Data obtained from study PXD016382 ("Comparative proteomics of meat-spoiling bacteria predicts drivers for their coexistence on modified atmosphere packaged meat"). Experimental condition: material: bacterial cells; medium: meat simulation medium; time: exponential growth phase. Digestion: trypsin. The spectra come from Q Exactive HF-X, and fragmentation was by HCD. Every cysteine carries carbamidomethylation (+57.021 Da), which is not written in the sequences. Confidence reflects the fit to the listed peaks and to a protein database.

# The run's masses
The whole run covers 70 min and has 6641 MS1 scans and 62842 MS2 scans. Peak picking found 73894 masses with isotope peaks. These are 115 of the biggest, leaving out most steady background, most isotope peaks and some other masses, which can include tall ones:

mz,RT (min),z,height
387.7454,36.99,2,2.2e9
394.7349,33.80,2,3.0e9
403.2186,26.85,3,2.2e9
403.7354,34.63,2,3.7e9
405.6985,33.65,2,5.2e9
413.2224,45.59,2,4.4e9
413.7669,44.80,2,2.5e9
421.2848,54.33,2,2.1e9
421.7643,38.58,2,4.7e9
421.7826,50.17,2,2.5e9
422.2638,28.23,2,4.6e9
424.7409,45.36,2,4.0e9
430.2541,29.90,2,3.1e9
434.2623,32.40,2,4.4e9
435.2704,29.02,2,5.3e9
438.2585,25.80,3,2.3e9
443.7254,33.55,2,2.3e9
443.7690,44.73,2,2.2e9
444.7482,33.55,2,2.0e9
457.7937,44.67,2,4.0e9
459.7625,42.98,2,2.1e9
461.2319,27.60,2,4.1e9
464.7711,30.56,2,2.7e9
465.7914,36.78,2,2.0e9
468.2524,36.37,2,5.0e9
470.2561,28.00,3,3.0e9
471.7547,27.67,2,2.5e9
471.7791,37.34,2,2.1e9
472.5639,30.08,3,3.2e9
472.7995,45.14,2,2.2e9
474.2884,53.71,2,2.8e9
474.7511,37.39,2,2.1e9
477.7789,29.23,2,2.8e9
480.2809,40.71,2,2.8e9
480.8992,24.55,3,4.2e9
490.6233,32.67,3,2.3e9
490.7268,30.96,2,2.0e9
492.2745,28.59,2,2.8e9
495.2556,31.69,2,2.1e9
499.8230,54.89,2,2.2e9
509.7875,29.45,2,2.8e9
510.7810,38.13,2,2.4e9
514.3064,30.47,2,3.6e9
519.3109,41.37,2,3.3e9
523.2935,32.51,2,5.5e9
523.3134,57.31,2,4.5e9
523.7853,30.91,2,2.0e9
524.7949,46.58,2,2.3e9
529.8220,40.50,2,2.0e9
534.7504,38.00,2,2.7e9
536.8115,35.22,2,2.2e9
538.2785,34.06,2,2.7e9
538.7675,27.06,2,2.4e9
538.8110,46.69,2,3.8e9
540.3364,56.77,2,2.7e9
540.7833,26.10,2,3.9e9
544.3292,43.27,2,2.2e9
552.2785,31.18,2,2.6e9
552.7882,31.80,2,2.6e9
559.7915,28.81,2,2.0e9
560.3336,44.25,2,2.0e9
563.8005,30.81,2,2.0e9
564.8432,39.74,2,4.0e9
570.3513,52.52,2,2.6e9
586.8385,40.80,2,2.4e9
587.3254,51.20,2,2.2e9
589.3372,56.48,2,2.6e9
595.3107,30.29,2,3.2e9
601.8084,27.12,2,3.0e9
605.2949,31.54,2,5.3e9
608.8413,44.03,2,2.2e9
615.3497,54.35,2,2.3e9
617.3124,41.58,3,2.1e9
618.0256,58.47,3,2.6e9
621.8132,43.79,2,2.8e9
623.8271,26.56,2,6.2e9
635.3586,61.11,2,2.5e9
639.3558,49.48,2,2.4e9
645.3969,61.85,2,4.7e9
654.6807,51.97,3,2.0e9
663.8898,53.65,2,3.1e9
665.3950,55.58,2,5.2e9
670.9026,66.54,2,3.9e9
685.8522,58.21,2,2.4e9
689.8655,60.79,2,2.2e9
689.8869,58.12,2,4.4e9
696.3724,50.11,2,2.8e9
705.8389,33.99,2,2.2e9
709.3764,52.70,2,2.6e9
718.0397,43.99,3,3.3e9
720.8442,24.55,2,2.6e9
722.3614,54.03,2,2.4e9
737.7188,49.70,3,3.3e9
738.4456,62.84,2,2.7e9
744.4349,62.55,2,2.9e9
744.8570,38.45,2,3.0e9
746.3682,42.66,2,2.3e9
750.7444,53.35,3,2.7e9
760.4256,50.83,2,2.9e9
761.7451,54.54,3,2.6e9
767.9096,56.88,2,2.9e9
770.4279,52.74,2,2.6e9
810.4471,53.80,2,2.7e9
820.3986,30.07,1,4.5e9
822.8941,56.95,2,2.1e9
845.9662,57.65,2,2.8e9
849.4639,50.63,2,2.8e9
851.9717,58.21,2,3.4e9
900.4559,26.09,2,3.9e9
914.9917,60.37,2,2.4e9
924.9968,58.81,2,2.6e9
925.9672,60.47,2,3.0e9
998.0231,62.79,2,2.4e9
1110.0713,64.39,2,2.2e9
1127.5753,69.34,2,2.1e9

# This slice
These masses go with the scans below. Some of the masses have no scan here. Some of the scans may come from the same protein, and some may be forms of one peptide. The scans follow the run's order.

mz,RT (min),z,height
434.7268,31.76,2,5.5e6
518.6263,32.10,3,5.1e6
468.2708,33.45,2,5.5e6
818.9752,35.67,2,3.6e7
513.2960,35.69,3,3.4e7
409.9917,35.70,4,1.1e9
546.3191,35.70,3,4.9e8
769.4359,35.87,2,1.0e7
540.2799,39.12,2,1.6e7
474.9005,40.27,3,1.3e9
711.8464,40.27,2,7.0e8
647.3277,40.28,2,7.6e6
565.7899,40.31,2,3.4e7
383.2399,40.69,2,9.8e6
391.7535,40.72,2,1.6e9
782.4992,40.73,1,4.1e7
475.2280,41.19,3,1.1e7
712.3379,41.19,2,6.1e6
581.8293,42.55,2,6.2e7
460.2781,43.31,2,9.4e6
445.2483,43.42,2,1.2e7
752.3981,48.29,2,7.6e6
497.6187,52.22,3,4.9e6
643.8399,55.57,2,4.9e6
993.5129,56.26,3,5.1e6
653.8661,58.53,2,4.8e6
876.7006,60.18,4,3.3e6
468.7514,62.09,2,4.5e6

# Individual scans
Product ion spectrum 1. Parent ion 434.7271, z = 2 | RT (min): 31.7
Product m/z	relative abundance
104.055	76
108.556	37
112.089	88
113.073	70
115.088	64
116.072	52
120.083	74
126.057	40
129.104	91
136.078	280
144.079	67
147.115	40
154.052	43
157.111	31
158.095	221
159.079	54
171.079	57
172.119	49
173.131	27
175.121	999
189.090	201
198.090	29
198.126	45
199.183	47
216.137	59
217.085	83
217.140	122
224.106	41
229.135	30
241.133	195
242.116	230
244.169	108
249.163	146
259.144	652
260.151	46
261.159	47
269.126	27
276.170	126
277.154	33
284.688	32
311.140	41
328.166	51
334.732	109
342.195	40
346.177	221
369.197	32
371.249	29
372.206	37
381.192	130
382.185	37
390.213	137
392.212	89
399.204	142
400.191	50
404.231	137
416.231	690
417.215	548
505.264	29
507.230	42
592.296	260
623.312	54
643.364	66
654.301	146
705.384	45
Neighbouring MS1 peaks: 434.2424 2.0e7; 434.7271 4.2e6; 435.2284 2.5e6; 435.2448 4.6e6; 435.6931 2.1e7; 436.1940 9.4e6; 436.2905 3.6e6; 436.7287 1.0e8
Proposed peptide: YLSAMQR
Reliability: 35%
Protein: UPF0178 protein RAK27_04570 (RAK27_04570, A0AAW9K3V4), if the peptide is right
Labelled peaks: 175.121 y1 | 505.264 y4 | 592.296 y5 | 705.384 y6 | 277.154 b2 | 157.111 y1-H2O | 158.095 y1-NH3 | 259.144 b2-H2O | 346.177 b3-H2O | 417.215 b4-H2O | 249.163 a2 | 159.079 internal SA | 104.055 imm. M | 112.089 imm. R-NH3 | 136.078 imm. Y

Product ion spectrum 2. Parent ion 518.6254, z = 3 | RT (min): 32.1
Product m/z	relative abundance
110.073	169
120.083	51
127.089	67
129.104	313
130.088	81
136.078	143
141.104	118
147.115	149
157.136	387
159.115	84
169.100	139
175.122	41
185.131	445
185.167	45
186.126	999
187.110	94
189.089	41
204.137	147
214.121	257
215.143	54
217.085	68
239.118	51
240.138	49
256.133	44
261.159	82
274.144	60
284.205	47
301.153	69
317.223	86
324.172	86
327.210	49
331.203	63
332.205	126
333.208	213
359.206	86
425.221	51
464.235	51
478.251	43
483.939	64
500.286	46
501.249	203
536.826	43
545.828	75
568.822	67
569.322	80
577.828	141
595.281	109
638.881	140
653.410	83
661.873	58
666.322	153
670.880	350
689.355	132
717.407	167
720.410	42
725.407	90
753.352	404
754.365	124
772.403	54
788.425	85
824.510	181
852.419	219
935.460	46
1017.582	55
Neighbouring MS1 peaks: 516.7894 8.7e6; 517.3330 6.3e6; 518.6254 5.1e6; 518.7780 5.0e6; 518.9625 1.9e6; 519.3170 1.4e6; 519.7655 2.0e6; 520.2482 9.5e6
Proposed peptide: NVSVHTAKPGM(+15.99)VIGK
Reliability: 98%
Protein: Small ribosomal subunit protein uS3 (rpsC, A0AAW9JXW7)
Labelled peaks: 147.115 y1 | 204.137 y2 | 317.223 y3 | 159.115 y3(2+) | 717.407 y7 | 359.206 y7(2+) | 1017.582 y10 | 577.828 y11(2+) | 670.880 y13(2+) | 720.410 y14(2+) | 214.121 b2 | 301.153 b3 | 129.104 y1-H2O | 130.088 y1-NH3 | 187.110 y2-NH3 | 653.410 y7-CH4SO | 327.210 y7-CH4SO(2+) | 545.828 y11-CH4SO(2+) | 568.822 y11-H2O(2+) | 638.881 y13-CH4SO(2+) | 661.873 y13-H2O(2+) | 186.126 a2 | 324.172 internal SVH | 425.221 internal SVHT | 110.073 imm. H | 569.322 y11-H2O(2+) iso1

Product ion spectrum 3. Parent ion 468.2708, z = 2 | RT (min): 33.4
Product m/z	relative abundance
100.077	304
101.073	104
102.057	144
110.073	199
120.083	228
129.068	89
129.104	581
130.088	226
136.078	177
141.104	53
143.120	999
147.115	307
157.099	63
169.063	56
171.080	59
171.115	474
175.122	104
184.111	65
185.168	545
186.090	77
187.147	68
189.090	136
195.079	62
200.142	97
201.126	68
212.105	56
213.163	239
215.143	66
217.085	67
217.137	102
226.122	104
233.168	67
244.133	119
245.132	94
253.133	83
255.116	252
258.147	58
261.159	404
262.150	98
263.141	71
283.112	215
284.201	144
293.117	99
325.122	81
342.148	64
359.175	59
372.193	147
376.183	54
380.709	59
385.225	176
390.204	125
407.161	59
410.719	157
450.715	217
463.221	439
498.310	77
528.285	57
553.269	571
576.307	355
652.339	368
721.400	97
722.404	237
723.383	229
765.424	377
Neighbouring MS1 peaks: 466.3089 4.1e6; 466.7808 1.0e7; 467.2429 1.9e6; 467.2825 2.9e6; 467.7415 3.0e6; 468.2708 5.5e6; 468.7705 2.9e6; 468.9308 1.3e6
Proposed peptide: AVIVYENK
Reliability: 99%
Protein: GNAT family protein (RAK27_13740, A0AAW9K1G6)
Labelled peaks: 147.115 y1 | 261.159 y2 | 390.204 y3 | 553.269 y4 | 652.339 y5 | 765.424 y6 | 171.115 b2 | 284.201 b3 | 129.104 y1-H2O | 130.088 y1-NH3 | 244.133 y2-NH3 | 372.193 y3-H2O | 143.120 a2 | 407.161 internal YEN | 102.057 imm. E | 136.078 imm. Y

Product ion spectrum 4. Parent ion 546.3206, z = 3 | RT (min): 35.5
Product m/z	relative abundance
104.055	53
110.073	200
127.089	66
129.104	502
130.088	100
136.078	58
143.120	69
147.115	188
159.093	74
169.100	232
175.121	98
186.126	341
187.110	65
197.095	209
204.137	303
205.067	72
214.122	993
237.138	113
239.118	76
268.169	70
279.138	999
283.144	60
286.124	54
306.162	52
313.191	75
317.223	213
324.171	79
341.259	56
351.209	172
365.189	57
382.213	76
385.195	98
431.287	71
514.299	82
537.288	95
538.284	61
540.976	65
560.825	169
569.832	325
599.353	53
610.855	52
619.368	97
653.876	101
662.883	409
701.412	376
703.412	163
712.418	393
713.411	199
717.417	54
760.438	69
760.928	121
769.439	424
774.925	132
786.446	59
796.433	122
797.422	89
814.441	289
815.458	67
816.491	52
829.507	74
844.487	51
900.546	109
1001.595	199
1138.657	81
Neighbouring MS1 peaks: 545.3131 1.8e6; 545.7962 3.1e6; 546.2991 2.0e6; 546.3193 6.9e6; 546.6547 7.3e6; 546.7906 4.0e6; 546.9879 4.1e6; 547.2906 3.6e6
Compared with scan 2, this peptide measures about 83.09 Da heavier. Recurring here: scan 2's y1, y2 and y3. Shifted by that mass, divided by the ion's charge: that scan's y11(2+) to 619.368 (y12(2+) here), y13(2+) to 712.418 (y14(2+) here).
Proposed peptide: VNVSVHTAKPGMVIGK
Reliability: 99%
Protein: Small ribosomal subunit protein uS3 (rpsC, A0AAW9JXW7)
Labelled peaks: 147.115 y1 | 204.137 y2 | 317.223 y3 | 701.412 y7 | 351.209 y7(2+) | 829.507 y8 | 900.546 y9 | 1001.595 y10 | 1138.657 y11 | 569.832 y11(2+) | 619.368 y12(2+) | 662.883 y13(2+) | 712.418 y14(2+) | 769.439 y15(2+) | 214.122 b2 | 313.191 b3 | 717.417 b14(2+) | 129.104 y1-H2O | 130.088 y1-NH3 | 187.110 y2-NH3 | 560.825 y11-H2O(2+) | 610.855 y12-NH3(2+) | 653.876 y13-H2O(2+) | 703.412 y14-H2O(2+) | 760.438 y15-H2O(2+) | 760.928 y15-NH3(2+) | 197.095 b2-NH3 | 382.213 b4-H2O | 186.126 a2 | 237.138 internal VH | 239.118 internal HT | 286.124 internal PGM | 306.162 internal SVH-H2O | 324.171 internal SVH | 385.195 internal PGMV | 104.055 imm. M | 110.073 imm. H

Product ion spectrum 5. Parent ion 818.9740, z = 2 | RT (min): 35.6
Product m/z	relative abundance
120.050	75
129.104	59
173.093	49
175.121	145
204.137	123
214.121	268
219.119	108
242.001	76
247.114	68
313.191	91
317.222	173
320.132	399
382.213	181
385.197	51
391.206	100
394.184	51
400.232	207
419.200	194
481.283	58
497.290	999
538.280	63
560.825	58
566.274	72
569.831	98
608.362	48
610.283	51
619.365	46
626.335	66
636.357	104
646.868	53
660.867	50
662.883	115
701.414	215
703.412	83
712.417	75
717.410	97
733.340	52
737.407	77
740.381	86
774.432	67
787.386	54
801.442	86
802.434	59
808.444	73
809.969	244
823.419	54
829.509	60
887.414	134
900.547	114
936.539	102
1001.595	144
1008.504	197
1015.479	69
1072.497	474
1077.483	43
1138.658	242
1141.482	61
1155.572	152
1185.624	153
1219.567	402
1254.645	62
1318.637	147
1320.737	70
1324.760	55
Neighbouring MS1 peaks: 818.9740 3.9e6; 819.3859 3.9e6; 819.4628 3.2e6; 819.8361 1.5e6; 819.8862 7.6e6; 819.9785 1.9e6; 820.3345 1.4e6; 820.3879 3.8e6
Same neutral mass as scan 4, in a different charge state and at about the same time. The peaks in common include scan 4's y8, y9, y10, y11, y11(2+), y12(2+), y13(2+) and y14(2+).
Proposed peptide: VNVSVHTAKPGMVIGK
Reliability: 99%
Protein: Small ribosomal subunit protein uS3 (rpsC, A0AAW9JXW7)
Labelled peaks: 204.137 y2 | 317.222 y3 | 701.414 y7 | 829.509 y8 | 900.547 y9 | 1001.595 y10 | 1138.658 y11 | 569.831 y11(2+) | 619.365 y12(2+) | 1324.760 y13 | 662.883 y13(2+) | 712.417 y14(2+) | 214.121 b2 | 313.191 b3 | 636.357 b6 | 737.407 b7 | 808.444 b8 | 936.539 b9 | 1320.737 b13 | 660.867 b13(2+) | 717.410 b14(2+) | 129.104 y1-H2O | 560.825 y11-H2O(2+) | 703.412 y14-H2O(2+) | 382.213 b4-H2O | 481.283 b5-H2O | 608.362 a6 | 809.969 parent-H2O(2+) | 385.197 internal PGMV
Probably mixed in: TAM(+15.99)VFGQM(+15.99)NEPPGAR, charge 2, m/z 819.38; its peaks: 173.093 b2 | 175.121 y1 | 320.132 b3 | 419.200 b4 | 497.290 y5 | 566.274 b5 | 626.335 y6 | 740.381 y7 | 887.414 y8 | 1015.479 y9 | 1072.497 y10 | 1141.482 b10 | 1219.567 y11 | 1318.637 y12

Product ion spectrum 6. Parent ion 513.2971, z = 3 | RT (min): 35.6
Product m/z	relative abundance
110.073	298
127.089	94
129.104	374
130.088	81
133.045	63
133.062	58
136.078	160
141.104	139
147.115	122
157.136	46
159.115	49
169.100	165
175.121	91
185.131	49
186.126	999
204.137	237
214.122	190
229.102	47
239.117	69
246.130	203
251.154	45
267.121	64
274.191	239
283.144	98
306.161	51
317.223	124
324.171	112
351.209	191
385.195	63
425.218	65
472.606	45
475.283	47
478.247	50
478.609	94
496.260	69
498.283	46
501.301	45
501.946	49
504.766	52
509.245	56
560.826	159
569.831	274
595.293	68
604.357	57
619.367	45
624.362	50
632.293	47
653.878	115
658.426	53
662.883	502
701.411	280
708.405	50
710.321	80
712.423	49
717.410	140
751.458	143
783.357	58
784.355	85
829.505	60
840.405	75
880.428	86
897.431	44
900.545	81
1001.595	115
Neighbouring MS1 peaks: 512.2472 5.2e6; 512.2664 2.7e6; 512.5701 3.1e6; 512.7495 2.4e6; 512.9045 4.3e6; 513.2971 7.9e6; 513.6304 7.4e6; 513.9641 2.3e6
Against scan 2, this peptide measures about 15.98 Da lighter. Recurring here: scan 2's b2, y1, y2, y3 and y3(2+). Moved by the same mass, divided by the ion's charge: that scan's y7 to 701.411, y7(2+) to 351.209, y10 to 1001.595, y11(2+) to 569.831, y13(2+) to 662.883.
Proposed peptide: NVSVHTAKPGMVIGK
Reliability: 99%
Protein: Small ribosomal subunit protein uS3 (rpsC, A0AAW9JXW7)
Labelled peaks: 147.115 y1 | 204.137 y2 | 317.223 y3 | 159.115 y3(2+) | 604.357 y6 | 701.411 y7 | 351.209 y7(2+) | 829.505 y8 | 900.545 y9 | 1001.595 y10 | 501.301 y10(2+) | 569.831 y11(2+) | 619.367 y12(2+) | 662.883 y13(2+) | 712.423 y14(2+) | 475.283 y14(3+) | 214.122 b2 | 129.104 y1-H2O | 130.088 y1-NH3 | 560.826 y11-H2O(2+) | 653.878 y13-H2O(2+) | 283.144 b3-H2O | 186.126 a2 | 239.117 internal HT | 306.161 internal SVH-H2O | 324.171 internal SVH | 385.195 internal PGMV | 425.218 internal SVHT | 498.283 internal PGMVI | 110.073 imm. H

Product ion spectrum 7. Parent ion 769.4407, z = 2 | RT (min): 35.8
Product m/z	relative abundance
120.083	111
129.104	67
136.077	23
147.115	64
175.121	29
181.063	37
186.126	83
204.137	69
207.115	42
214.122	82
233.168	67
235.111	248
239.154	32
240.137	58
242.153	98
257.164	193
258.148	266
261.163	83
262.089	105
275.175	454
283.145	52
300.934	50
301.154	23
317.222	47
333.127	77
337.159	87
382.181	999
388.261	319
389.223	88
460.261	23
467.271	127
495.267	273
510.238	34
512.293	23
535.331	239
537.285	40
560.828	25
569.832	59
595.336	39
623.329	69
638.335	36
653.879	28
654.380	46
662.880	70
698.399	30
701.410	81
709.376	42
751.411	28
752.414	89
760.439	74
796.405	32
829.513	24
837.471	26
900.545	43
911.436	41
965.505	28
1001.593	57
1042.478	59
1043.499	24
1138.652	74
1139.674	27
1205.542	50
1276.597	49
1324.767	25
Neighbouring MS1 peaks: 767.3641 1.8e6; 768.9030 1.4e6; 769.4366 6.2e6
Same neutral mass as scan 6, at another charge and at about the same time. The peaks in common include scan 6's y2, y3, y7, y8, y9, y10, y11(2+) and y13(2+).
Proposed peptide: NVSVHTAKPGMVIGK
Reliability: 99%
Protein: Small ribosomal subunit protein uS3 (rpsC, A0AAW9JXW7)
Labelled peaks: 147.115 y1 | 204.137 y2 | 317.222 y3 | 701.410 y7 | 829.513 y8 | 900.545 y9 | 1001.593 y10 | 1138.652 y11 | 569.832 y11(2+) | 1324.767 y13 | 662.880 y13(2+) | 214.122 b2 | 301.154 b3 | 537.285 b5 | 638.335 b6 | 709.376 b7 | 837.471 b8 | 129.104 y1-H2O | 560.828 y11-H2O(2+) | 653.879 y13-H2O(2+) | 283.145 b3-H2O | 186.126 a2 | 760.439 parent-H2O(2+)

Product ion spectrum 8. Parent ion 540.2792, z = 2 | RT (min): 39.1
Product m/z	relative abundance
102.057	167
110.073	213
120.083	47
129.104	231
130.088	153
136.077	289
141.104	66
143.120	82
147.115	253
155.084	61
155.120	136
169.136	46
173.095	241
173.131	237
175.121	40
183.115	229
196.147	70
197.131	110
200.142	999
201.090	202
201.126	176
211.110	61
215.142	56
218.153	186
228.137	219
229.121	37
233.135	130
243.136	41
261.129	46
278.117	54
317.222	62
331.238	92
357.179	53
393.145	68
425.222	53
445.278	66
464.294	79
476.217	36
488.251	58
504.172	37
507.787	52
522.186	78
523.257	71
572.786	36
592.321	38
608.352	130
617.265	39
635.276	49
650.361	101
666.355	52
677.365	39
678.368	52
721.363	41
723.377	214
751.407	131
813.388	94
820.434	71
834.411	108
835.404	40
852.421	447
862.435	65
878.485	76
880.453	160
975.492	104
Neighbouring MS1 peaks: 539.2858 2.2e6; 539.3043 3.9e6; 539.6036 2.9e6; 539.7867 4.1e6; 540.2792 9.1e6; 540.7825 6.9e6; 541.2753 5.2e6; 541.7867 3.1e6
Proposed peptide: NLEDYNIAK
Reliability: 99%
Protein: NAD(P)H-binding protein (RAK27_14180, A0AAW9K5F4)
Labelled peaks: 147.115 y1 | 218.153 y2 | 331.238 y3 | 445.278 y4 | 608.352 y5 | 723.377 y6 | 852.421 y7 | 228.137 b2 | 357.179 b3 | 635.276 b5 | 129.104 y1-H2O | 130.088 y1-NH3 | 201.126 y2-NH3 | 834.411 y7-H2O | 211.110 b2-NH3 | 617.265 b5-H2O | 200.142 a2 | 215.142 internal LE-CO | 243.136 internal LE | 278.117 internal YN | 393.145 internal DYN | 522.186 internal EDYN | 102.057 imm. E | 136.077 imm. Y
Probably mixed in: AEETGEFGLK, charge 2, m/z 540.77; its peaks: 201.090 b2 | 317.222 y3 | 464.294 y4 | 650.361 y6 | 751.407 y7 | 880.453 y8

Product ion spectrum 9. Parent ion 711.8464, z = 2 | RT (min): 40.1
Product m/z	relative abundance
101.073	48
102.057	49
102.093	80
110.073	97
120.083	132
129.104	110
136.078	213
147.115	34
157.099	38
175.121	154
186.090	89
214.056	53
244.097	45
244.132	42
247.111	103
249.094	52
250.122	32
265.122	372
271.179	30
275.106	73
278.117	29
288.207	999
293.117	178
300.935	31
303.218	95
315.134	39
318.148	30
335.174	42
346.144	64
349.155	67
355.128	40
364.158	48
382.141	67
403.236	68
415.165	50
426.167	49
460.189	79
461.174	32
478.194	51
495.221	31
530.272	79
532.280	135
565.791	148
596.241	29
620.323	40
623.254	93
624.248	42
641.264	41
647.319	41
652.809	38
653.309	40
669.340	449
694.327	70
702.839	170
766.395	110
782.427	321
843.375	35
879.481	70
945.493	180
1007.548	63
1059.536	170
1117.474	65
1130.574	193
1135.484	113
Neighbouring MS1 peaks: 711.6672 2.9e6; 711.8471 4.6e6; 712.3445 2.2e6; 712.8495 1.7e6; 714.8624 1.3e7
Proposed peptide: EYANYLHEDLR
Reliability: 99%
Protein: Small ribosomal subunit protein uS3 (rpsC, A0AAW9JXW7)
Labelled peaks: 175.121 y1 | 288.207 y2 | 403.236 y3 | 532.280 y4 | 669.340 y5 | 335.174 y5(2+) | 782.427 y6 | 945.493 y7 | 1059.536 y8 | 530.272 y8(2+) | 1130.574 y9 | 565.791 y9(2+) | 647.319 y10(2+) | 293.117 b2 | 364.158 b3 | 641.264 b5 | 1135.484 b9 | 271.179 y2-NH3 | 275.106 b2-H2O | 346.144 b3-H2O | 460.189 b4-H2O | 461.174 b4-NH3 | 623.254 b5-H2O | 1117.474 b9-H2O | 102.057 a1 | 265.122 a2 | 702.839 parent-H2O(2+) | 186.090 internal AN | 250.122 internal NY-CO | 278.117 internal NY | 349.155 internal YAN | 382.141 internal HED | 110.073 imm. H | 136.078 imm. Y

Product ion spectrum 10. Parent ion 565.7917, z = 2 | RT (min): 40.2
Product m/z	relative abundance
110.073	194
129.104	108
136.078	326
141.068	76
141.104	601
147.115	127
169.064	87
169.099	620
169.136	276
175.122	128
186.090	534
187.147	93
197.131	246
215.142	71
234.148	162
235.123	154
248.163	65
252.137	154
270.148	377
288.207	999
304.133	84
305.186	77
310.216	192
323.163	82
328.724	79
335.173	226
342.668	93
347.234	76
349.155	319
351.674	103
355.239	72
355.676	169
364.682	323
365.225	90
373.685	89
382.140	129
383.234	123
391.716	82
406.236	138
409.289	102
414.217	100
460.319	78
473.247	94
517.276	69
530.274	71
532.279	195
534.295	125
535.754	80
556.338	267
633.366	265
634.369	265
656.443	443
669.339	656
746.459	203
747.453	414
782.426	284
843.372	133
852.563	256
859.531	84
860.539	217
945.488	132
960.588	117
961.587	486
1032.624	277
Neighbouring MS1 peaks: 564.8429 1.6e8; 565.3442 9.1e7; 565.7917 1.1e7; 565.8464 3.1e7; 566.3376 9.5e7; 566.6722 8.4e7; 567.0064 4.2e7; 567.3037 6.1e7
Relative to scan 9, the neutral mass is about 292.11 Da lighter. The peaks in common include scan 9's y1, y2, y4, y5, y5(2+), y6, y7 and y8(2+). Moved by the same mass: that scan's b5 to 349.155 (b3 here), b9 to 843.372 (b7 here).
Proposed peptide: ANYLHEDLR
Reliability: 99%
Protein: Small ribosomal subunit protein uS3 (rpsC, A0AAW9JXW7)
Labelled peaks: 175.122 y1 | 288.207 y2 | 532.279 y4 | 669.339 y5 | 335.173 y5(2+) | 782.426 y6 | 391.716 y6(2+) | 945.488 y7 | 473.247 y7(2+) | 530.274 y8(2+) | 186.090 b2 | 349.155 b3 | 843.372 b7 | 169.064 b2-NH3 | 382.140 internal HED | 414.217 internal YLH | 110.073 imm. H | 136.078 imm. Y

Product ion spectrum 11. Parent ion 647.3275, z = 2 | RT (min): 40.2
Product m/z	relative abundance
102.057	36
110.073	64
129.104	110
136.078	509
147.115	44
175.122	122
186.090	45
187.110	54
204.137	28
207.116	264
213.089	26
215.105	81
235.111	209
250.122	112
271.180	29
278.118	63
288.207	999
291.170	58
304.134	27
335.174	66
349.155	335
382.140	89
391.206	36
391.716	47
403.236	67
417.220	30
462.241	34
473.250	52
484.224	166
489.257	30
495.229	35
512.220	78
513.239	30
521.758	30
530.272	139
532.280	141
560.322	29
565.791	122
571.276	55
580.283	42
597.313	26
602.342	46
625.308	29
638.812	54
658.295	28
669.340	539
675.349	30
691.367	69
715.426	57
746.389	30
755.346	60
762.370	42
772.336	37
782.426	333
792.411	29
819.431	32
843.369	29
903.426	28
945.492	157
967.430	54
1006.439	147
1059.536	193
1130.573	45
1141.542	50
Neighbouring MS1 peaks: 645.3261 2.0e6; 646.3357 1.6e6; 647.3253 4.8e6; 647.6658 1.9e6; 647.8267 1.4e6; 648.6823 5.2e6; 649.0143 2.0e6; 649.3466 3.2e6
Compared with scan 9, the neutral mass is about 129.04 Da lighter. The two peak together, so the shorter may have broken off the longer in the ion source. Recurring here: scan 9's y5, y5(2+), y6, y7, y8, y8(2+), y9 and y9(2+). Shifted by that mass: that scan's b5 to 512.220 (b4 here), b9 to 1006.439 (b8 here).
Proposed peptide: YANYLHEDLR
Reliability: 99%
Protein: Small ribosomal subunit protein uS3 (rpsC, A0AAW9JXW7)
Labelled peaks: 175.122 y1 | 288.207 y2 | 403.236 y3 | 532.280 y4 | 669.340 y5 | 335.174 y5(2+) | 782.426 y6 | 391.716 y6(2+) | 945.492 y7 | 473.250 y7(2+) | 1059.536 y8 | 530.272 y8(2+) | 1130.573 y9 | 565.791 y9(2+) | 235.111 b2 | 349.155 b3 | 512.220 b4 | 625.308 b5 | 762.370 b6 | 1006.439 b8 | 271.180 y2-NH3 | 521.758 y8-NH3(2+) | 207.116 a2 | 484.224 a4 | 597.313 a5 | 638.812 parent-NH3(2+) | 186.090 internal AN | 250.122 internal NY-CO | 278.118 internal NY | 382.140 internal HED | 391.206 internal NYL | 462.241 internal ANYL | 495.229 internal LHED | 102.057 imm. E | 110.073 imm. H | 136.078 imm. Y

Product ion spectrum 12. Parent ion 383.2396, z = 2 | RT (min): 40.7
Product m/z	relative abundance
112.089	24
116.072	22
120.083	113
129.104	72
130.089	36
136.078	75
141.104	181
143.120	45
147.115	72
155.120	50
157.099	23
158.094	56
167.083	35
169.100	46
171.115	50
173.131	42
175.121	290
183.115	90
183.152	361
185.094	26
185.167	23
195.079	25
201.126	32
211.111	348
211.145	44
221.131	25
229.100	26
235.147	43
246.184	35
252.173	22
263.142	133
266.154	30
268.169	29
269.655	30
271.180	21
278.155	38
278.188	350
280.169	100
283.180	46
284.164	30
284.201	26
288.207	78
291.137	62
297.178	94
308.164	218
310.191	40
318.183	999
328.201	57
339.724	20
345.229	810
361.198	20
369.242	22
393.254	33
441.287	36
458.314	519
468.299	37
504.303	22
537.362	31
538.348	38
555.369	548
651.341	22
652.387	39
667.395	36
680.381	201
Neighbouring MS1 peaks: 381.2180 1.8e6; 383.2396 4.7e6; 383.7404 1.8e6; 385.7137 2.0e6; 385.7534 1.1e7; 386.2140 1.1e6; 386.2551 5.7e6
Proposed peptide: IN(-17.03)PIGLR
Reliability: 75%
Protein: Small ribosomal subunit protein uS3 (rpsC, A0AAW9JXW7), if the peptide is right
Labelled peaks: 175.121 y1 | 288.207 y2 | 345.229 y3 | 458.314 y4 | 555.369 y5 | 278.188 y5(2+) | 652.387 y6 | 211.111 b2 | 308.164 b3 | 158.094 y1-NH3 | 271.180 y2-NH3 | 328.201 y3-NH3 | 441.287 y4-NH3 | 318.183 y6-NH3(2+) | 291.137 b3-NH3 | 183.115 a2 | 280.169 a3 | 143.120 internal IG-CO | 167.083 internal N(-17.03)P-CO | 171.115 internal IG | 195.079 internal N(-17.03)P | 268.169 internal PIG | 284.201 internal IGL | 112.089 imm. R-NH3

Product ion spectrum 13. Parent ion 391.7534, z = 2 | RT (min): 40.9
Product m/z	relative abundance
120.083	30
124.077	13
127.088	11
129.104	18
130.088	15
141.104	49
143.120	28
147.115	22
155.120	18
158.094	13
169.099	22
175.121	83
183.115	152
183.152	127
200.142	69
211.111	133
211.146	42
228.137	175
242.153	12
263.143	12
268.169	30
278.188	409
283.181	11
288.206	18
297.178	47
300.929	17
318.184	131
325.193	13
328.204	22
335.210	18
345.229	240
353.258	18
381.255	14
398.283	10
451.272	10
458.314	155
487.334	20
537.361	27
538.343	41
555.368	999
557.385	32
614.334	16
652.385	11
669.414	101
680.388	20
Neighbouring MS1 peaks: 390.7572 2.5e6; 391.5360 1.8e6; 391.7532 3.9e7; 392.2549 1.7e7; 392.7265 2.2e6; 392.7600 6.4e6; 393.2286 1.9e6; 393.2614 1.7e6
Proposed peptide: INPIGLR
Reliability: 99%
Protein: Small ribosomal subunit protein uS3 (rpsC, A0AAW9JXW7)
Labelled peaks: 175.121 y1 | 288.206 y2 | 345.229 y3 | 458.314 y4 | 555.368 y5 | 278.188 y5(2+) | 669.414 y6 | 335.210 y6(2+) | 228.137 b2 | 325.193 b3 | 158.094 y1-NH3 | 328.204 y3-NH3 | 538.343 y5-NH3 | 652.385 y6-NH3 | 211.111 b2-NH3 | 200.142 a2 | 183.152 internal PI-CO | 211.146 internal PI | 268.169 internal PIG | 381.255 internal PIGL

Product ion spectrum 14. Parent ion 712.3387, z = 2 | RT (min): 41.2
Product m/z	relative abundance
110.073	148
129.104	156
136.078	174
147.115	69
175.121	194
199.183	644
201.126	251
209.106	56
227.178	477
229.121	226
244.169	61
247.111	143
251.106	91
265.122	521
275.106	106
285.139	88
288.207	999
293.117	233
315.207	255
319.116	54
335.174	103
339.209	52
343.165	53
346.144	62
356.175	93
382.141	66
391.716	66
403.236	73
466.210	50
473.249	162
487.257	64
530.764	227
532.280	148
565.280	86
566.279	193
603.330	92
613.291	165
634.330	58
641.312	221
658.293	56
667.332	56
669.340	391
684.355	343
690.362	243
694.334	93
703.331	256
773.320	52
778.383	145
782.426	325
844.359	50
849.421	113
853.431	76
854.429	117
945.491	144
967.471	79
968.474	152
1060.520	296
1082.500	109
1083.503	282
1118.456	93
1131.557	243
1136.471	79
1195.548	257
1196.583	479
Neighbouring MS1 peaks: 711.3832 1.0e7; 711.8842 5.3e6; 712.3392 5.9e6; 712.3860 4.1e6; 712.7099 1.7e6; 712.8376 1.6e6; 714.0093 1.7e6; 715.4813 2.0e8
Against scan 9, this peptide measures about 0.98 Da heavier. Recurring here: that scan's y1, y2, y3, y4, y5, y5(2+), y6 and y7. Moved by the same mass, divided by the ion's charge: scan 9's b9 to 1136.471, y8 to 1060.520, y8(2+) to 530.764, y9 to 1131.557, y9(2+) to 566.279.
Proposed peptide: EYAN(+0.98)YLHEDLR
Reliability: 99%
Protein: Small ribosomal subunit protein uS3 (rpsC, A0AAW9JXW7)
Labelled peaks: 175.121 y1 | 288.207 y2 | 403.236 y3 | 532.280 y4 | 669.340 y5 | 335.174 y5(2+) | 782.426 y6 | 391.716 y6(2+) | 945.491 y7 | 473.249 y7(2+) | 1060.520 y8 | 530.764 y8(2+) | 1131.557 y9 | 566.279 y9(2+) | 293.117 b2 | 1136.471 b9 | 275.106 b2-H2O | 346.144 b3-H2O | 1118.456 b9-H2O | 265.122 a2 | 703.331 parent-H2O(2+) | 201.126 internal DL-CO | 229.121 internal DL | 382.141 internal HED | 110.073 imm. H | 136.078 imm. Y

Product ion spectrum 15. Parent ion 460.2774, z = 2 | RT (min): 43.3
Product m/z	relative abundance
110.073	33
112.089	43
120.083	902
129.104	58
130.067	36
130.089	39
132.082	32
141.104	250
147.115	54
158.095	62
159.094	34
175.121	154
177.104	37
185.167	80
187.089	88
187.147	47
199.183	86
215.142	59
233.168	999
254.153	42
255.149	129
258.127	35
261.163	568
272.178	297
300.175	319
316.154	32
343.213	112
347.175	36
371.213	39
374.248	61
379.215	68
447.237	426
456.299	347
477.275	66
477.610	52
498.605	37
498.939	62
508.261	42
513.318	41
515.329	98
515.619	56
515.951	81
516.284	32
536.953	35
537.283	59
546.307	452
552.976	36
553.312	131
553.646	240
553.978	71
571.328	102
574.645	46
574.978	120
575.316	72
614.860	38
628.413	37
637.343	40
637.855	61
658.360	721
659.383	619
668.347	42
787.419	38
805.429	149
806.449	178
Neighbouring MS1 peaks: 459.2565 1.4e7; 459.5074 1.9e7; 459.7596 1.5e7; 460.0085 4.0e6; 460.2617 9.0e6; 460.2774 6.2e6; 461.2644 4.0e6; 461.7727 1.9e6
Proposed peptide: IFIVGASGR
Reliability: 99%
Protein: NAD(P)H-binding protein (RAK27_14180, A0AAW9K5F4)
Labelled peaks: 175.121 y1 | 447.237 y5 | 546.307 y6 | 261.163 b2 | 374.248 b3 | 158.095 y1-NH3 | 233.168 a2 | 112.089 imm. R-NH3 | 120.083 imm. F
Probably mixed in: LFSDIAPR, charge 2, m/z 459.76; its peaks: 343.213 y3 | 456.299 y4 | 571.328 y5 | 658.360 y6 | 805.429 y7

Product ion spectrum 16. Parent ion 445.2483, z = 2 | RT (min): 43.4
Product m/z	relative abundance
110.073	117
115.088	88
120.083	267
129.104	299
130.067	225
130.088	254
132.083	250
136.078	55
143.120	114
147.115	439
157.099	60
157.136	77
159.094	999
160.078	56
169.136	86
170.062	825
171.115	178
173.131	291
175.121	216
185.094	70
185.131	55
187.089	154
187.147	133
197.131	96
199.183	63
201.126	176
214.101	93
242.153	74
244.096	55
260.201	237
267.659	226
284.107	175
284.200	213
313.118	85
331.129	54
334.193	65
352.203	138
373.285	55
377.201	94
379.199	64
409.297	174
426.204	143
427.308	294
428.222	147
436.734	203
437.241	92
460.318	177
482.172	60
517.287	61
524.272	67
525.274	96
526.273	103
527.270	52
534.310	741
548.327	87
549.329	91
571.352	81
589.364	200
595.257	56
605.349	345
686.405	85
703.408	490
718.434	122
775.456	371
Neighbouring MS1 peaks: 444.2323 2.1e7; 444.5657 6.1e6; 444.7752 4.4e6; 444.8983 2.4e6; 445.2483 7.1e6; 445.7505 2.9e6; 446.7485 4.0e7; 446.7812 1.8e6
Proposed peptide: WNESLLK
Reliability: 99%
Protein: NAD(P)H-binding protein (RAK27_14180, A0AAW9K5F4)
Labelled peaks: 147.115 y1 | 260.201 y2 | 373.285 y3 | 460.318 y4 | 589.364 y5 | 703.408 y6 | 129.104 y1-H2O | 130.088 y1-NH3 | 571.352 y5-H2O | 284.107 b2-NH3 | 436.734 parent-NH3(2+) | 313.118 internal NES-H2O | 331.129 internal NES | 159.094 imm. W

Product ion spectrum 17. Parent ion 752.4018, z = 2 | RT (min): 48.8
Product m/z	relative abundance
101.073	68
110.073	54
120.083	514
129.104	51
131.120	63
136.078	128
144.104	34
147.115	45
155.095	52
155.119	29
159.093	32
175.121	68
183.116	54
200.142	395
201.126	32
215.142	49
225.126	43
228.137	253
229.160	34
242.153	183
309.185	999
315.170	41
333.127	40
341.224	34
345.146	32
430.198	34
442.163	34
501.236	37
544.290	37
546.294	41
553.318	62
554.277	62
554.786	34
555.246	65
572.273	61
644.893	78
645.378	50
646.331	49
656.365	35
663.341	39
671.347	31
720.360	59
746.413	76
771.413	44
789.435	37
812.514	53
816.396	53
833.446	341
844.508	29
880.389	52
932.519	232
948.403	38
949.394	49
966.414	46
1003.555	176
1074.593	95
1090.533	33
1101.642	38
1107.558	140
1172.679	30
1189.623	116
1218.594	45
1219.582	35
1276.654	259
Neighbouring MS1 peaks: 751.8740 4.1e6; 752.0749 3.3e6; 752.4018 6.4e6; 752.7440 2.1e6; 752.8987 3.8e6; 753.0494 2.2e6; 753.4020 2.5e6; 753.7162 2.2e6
Proposed peptide: NLSDAAVSTVEIER
Reliability: 90%
Protein: Small ribosomal subunit protein uS3 (rpsC, A0AAW9JXW7)
Labelled peaks: 175.121 y1 | 546.294 y4 | 746.413 y6 | 833.446 y7 | 932.519 y8 | 1003.555 y9 | 1074.593 y10 | 1189.623 y11 | 1276.654 y12 | 228.137 b2 | 315.170 b3 | 430.198 b4 | 501.236 b5 | 572.273 b6 | 671.347 b7 | 555.246 b6-NH3 | 200.142 a2 | 242.153 internal AAV | 345.146 internal SDAA

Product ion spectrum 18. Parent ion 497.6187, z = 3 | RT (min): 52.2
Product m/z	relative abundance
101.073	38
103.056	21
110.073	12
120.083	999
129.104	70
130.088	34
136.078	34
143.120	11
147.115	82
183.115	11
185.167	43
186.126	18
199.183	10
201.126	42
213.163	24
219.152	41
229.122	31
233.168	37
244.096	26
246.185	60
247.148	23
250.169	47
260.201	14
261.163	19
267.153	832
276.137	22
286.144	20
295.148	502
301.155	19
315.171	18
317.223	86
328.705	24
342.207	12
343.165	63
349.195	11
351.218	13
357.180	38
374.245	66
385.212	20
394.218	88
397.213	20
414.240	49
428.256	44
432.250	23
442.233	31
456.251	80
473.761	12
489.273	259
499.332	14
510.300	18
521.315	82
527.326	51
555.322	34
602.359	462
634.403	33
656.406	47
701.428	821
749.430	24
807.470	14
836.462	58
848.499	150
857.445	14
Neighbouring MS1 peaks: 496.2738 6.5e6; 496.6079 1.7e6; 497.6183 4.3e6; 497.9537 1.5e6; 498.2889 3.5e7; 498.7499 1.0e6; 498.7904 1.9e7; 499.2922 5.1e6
Proposed peptide: GKDLLQSDLFGAVK
Reliability: 99%
Protein: NAD(P)H-binding protein (RAK27_14180, A0AAW9K5F4)
Labelled peaks: 147.115 y1 | 246.185 y2 | 317.223 y3 | 374.245 y4 | 521.315 y5 | 261.163 y5(2+) | 634.403 y6 | 749.430 y7 | 836.462 y8 | 186.126 b2 | 301.155 b3 | 414.240 b4 | 527.326 b5 | 857.445 b8 | 129.104 y1-H2O | 130.088 y1-NH3 | 473.761 y9-H2O(2+) | 397.213 b4-NH3 | 510.300 b5-NH3 | 499.332 a5 | 276.137 internal FGA | 342.207 internal DLL | 101.073 imm. Q | 120.083 imm. F
Probably mixed in: FFVIGDAVK, charge 2, m/z 498.29; its peaks: 295.148 b2 | 394.218 b3 | 432.250 y4 | 489.273 y5 | 602.359 y6 | 701.428 y7 | 848.499 y8

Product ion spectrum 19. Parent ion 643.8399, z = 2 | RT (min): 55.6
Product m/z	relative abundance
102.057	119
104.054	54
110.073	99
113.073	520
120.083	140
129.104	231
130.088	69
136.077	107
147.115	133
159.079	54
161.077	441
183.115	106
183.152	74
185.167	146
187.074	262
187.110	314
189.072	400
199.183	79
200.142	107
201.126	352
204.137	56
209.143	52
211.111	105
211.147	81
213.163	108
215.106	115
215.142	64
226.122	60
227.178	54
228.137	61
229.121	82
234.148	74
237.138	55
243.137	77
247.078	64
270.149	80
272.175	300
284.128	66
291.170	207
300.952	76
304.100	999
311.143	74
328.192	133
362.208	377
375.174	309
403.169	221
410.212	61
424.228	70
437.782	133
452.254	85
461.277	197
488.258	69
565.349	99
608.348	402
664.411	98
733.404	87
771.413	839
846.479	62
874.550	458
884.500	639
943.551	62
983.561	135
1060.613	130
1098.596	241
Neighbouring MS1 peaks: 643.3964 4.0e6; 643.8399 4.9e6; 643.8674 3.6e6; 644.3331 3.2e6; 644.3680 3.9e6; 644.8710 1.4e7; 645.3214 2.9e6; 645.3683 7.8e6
Proposed peptide: GMDVIYFVAGSK
Reliability: 90%
Protein: NAD(P)H-binding protein (RAK27_14180, A0AAW9K5F4)
Labelled peaks: 147.115 y1 | 234.148 y2 | 291.170 y3 | 362.208 y4 | 461.277 y5 | 608.348 y6 | 771.413 y7 | 884.500 y8 | 983.561 y9 | 1098.596 y10 | 189.072 b2 | 304.100 b3 | 403.169 b4 | 129.104 y1-H2O | 130.088 y1-NH3 | 161.077 a2 | 375.174 a4 | 185.167 internal VI-CO | 187.110 internal DV-CO | 213.163 internal VI | 215.106 internal DV | 228.137 internal VAG | 247.078 internal MD | 311.143 internal YF | 328.192 internal DVI | 410.212 internal YFV | 424.228 internal IYF | 104.054 imm. M | 120.083 imm. F | 136.077 imm. Y

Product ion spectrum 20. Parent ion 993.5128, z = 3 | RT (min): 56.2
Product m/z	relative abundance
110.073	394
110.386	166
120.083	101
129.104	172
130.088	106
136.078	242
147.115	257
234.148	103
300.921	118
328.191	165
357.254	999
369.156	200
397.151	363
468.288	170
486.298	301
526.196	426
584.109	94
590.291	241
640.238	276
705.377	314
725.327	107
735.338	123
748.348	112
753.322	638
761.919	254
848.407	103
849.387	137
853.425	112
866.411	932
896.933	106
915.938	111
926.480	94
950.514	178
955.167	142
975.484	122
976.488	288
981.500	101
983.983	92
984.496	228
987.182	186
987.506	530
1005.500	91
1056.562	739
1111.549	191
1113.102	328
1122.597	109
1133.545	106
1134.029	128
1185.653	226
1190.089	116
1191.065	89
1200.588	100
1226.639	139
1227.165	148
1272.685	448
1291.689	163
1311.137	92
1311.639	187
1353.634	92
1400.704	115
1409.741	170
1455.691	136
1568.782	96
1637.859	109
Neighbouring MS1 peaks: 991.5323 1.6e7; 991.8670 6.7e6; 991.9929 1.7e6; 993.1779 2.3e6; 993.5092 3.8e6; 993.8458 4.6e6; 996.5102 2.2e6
Proposed peptide: DSGHENIIPTYIDLHSSQEELIEPLK as its M+1 isotope
Reliability: 99%
Protein: NAD(P)H-binding protein (RAK27_14180, A0AAW9K5F4)
Labelled peaks: 147.115 y1 | 357.254 y3 | 486.298 y4 | 1185.653 y10 | 1272.685 y11 | 1409.741 y12 | 705.377 y12(2+) | 761.919 y13(2+) | 1637.859 y14 | 1056.562 y18(2+) | 1113.102 y19(2+) | 397.151 b4 | 526.196 b5 | 640.238 b6 | 753.322 b7 | 866.411 b8 | 1455.691 b13 | 1568.782 b14 | 853.425 b15(2+) | 896.933 b16(2+) | 1311.137 b23(2+) | 129.104 y1-H2O | 130.088 y1-NH3 | 468.288 y4-H2O | 848.407 b8-H2O | 849.387 b8-NH3 | 369.156 a4 | 725.327 a7 | 987.182 parent-H2O(3+) | 987.506 parent-NH3(3+) | 590.291 internal PTYID | 110.073 imm. H | 136.078 imm. Y | 1311.639 b23(2+) iso1

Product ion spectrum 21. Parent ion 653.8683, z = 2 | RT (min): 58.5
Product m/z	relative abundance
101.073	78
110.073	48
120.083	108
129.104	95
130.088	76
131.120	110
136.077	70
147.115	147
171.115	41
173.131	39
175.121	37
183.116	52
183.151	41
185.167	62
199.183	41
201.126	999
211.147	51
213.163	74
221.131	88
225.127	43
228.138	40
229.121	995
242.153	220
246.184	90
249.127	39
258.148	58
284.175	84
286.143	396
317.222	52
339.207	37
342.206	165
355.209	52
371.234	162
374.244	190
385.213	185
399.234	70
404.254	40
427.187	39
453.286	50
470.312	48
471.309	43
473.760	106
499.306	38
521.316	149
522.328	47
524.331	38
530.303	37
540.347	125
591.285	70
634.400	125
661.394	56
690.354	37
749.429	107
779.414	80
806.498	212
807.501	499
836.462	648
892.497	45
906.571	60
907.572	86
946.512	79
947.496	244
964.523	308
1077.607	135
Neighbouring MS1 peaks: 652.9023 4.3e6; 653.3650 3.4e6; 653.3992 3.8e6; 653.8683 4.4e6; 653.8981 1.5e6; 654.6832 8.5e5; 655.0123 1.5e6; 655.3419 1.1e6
Proposed peptide: DLLQSDLFGAVK as its M+1 isotope
Reliability: 99%
Protein: NAD(P)H-binding protein (RAK27_14180, A0AAW9K5F4)
Labelled peaks: 147.115 y1 | 246.184 y2 | 317.222 y3 | 374.244 y4 | 521.316 y5 | 634.400 y6 | 749.429 y7 | 836.462 y8 | 964.523 y9 | 1077.607 y10 | 229.121 b2 | 342.206 b3 | 129.104 y1-H2O | 130.088 y1-NH3 | 946.512 y9-H2O | 947.496 y9-NH3 | 473.760 y9-H2O(2+) | 530.303 y10-H2O(2+) | 201.126 a2 | 171.115 internal AV | 228.138 internal GAV | 242.153 internal LQ | 101.073 imm. Q | 120.083 imm. F

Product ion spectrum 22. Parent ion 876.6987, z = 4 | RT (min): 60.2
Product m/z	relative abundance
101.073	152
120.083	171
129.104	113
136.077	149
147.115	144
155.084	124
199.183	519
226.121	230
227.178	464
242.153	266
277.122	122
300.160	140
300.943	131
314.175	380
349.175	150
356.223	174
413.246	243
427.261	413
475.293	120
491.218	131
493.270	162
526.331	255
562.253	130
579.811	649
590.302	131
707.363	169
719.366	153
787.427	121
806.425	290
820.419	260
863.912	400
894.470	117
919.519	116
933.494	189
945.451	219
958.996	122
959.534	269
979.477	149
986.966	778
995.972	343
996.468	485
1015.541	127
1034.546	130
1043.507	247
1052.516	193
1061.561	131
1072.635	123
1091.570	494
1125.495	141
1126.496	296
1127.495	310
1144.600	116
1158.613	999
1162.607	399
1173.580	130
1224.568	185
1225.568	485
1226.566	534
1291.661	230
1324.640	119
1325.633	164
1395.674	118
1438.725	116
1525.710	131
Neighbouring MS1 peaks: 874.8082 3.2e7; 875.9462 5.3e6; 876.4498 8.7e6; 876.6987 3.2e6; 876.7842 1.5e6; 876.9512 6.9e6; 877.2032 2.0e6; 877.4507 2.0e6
Proposed peptide: FFSDHWLVHNTNLDYTILQPGALTEDLGTGK as its M+1 isotope
Reliability: 65%
Could also be: FFSDHWLVHNTNLDYTILQ(+0.98)PGALTEDLGTGK (25%)
Deamidation and a 13C precursor both add about 1 Da.
Protein: NAD(P)H-binding protein (RAK27_14180, A0AAW9K5F4)
Labelled peaks, assuming the first: 147.115 y1 | 475.293 y5 | 719.366 y7 | 820.419 y8 | 933.494 y9 | 1061.561 y11 | 1158.613 y12 | 579.811 y12(2+) | 863.912 b14(2+) | 945.451 b15(2+) | 995.972 b16(2+) | 1052.516 b17(2+) | 129.104 y1-H2O | 986.966 b16-H2O(2+) | 1043.507 b17-H2O(2+) | 226.121 internal PGA | 242.153 internal GAL | 101.073 imm. Q | 120.083 imm. F | 136.077 imm. Y | 996.468 b16(2+) iso1

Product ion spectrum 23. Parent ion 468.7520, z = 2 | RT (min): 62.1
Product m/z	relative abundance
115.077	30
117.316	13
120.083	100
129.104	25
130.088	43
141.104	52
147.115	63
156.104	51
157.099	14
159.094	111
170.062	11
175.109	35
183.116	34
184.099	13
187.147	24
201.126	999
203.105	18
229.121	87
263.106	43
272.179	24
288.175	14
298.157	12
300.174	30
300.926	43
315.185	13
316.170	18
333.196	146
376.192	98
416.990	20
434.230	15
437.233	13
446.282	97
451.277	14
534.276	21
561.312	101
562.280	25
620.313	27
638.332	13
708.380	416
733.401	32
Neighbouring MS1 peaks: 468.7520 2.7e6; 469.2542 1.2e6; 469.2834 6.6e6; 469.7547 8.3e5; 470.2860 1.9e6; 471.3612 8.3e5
Proposed peptide: DIFDLWK
Reliability: 99%
Protein: GNAT family protein (RAK27_13740, A0AAW9K1G6)
Labelled peaks: 147.115 y1 | 333.196 y2 | 446.282 y3 | 561.312 y4 | 708.380 y5 | 229.121 b2 | 376.192 b3 | 129.104 y1-H2O | 130.088 y1-NH3 | 315.185 y2-H2O | 316.170 y2-NH3 | 201.126 a2 | 263.106 internal FD | 272.179 internal LW-CO | 300.174 internal LW | 120.083 imm. F | 159.094 imm. W

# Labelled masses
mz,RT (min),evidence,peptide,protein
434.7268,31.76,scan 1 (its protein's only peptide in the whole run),YLSAMQR (only a guess),"UPF0178 protein RAK27_04570 (A0AAW9K3V4), if the peptide is right (rests on one peptide)"
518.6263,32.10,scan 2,NVSVHTAKPGM(+15.99)VIGK,rpsC
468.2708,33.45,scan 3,AVIVYENK,GNAT family protein (A0AAW9K1G6)
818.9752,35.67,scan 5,VNVSVHTAKPGMVIGK,rpsC
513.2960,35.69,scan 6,NVSVHTAKPGMVIGK,rpsC
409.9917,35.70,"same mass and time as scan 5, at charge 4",VNVSVHTAKPGMVIGK,rpsC
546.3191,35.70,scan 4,VNVSVHTAKPGMVIGK,rpsC
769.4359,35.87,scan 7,NVSVHTAKPGMVIGK,rpsC
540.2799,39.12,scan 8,NLEDYNIAK,NAD(P)H-binding protein (A0AAW9K5F4)
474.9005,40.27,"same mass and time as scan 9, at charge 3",EYANYLHEDLR,rpsC
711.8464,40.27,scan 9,EYANYLHEDLR,rpsC
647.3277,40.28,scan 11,YANYLHEDLR,rpsC
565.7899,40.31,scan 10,ANYLHEDLR,rpsC
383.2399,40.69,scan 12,IN(-17.03)PIGLR (uncertain),"rpsC, if the peptide is right"
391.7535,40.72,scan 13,INPIGLR,rpsC
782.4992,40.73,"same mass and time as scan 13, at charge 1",INPIGLR,rpsC
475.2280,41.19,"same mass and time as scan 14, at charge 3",EYAN(+0.98)YLHEDLR,rpsC
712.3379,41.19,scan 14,EYAN(+0.98)YLHEDLR,rpsC
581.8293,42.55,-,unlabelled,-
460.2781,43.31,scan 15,IFIVGASGR,NAD(P)H-binding protein (A0AAW9K5F4)
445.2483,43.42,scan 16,WNESLLK,NAD(P)H-binding protein (A0AAW9K5F4)
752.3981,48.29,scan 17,NLSDAAVSTVEIER,rpsC
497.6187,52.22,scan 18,GKDLLQSDLFGAVK,NAD(P)H-binding protein (A0AAW9K5F4)
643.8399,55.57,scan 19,GMDVIYFVAGSK,NAD(P)H-binding protein (A0AAW9K5F4)
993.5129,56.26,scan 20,DSGHENIIPTYIDLHSSQEELIEPLK as its M+1 isotope,NAD(P)H-binding protein (A0AAW9K5F4)
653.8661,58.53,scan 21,DLLQSDLFGAVK as its M+1 isotope,NAD(P)H-binding protein (A0AAW9K5F4)
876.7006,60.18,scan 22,FFSDHWLVHNTNLDYTILQPGALTEDLGTGK as its M+1 isotope (uncertain),NAD(P)H-binding protein (A0AAW9K5F4)
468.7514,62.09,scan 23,DIFDLWK,GNAT family protein (A0AAW9K1G6)

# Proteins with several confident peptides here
- Scans 2, 4, 5, 6, 7, 9, 10, 11, 13, 14 and 17: 7 peptides of Small ribosomal subunit protein uS3 (rpsC, A0AAW9JXW7). These scans cover residues 5-11, 27-37, 45-58 and 63-78 of its 218 residues. Scan 12 may belong here too.
- Scans 3 and 23: 2 peptides of GNAT family protein (RAK27_13740, A0AAW9K1G6). These scans cover residues 19-25 and 67-74 of its 185 residues.
- Scans 8, 15, 16, 18, 19, 20, 21 and 22: 8 peptides of NAD(P)H-binding protein (RAK27_14180, A0AAW9K5F4). These scans cover residues 3-11, 37-88 and 115-161 of its 211 residues.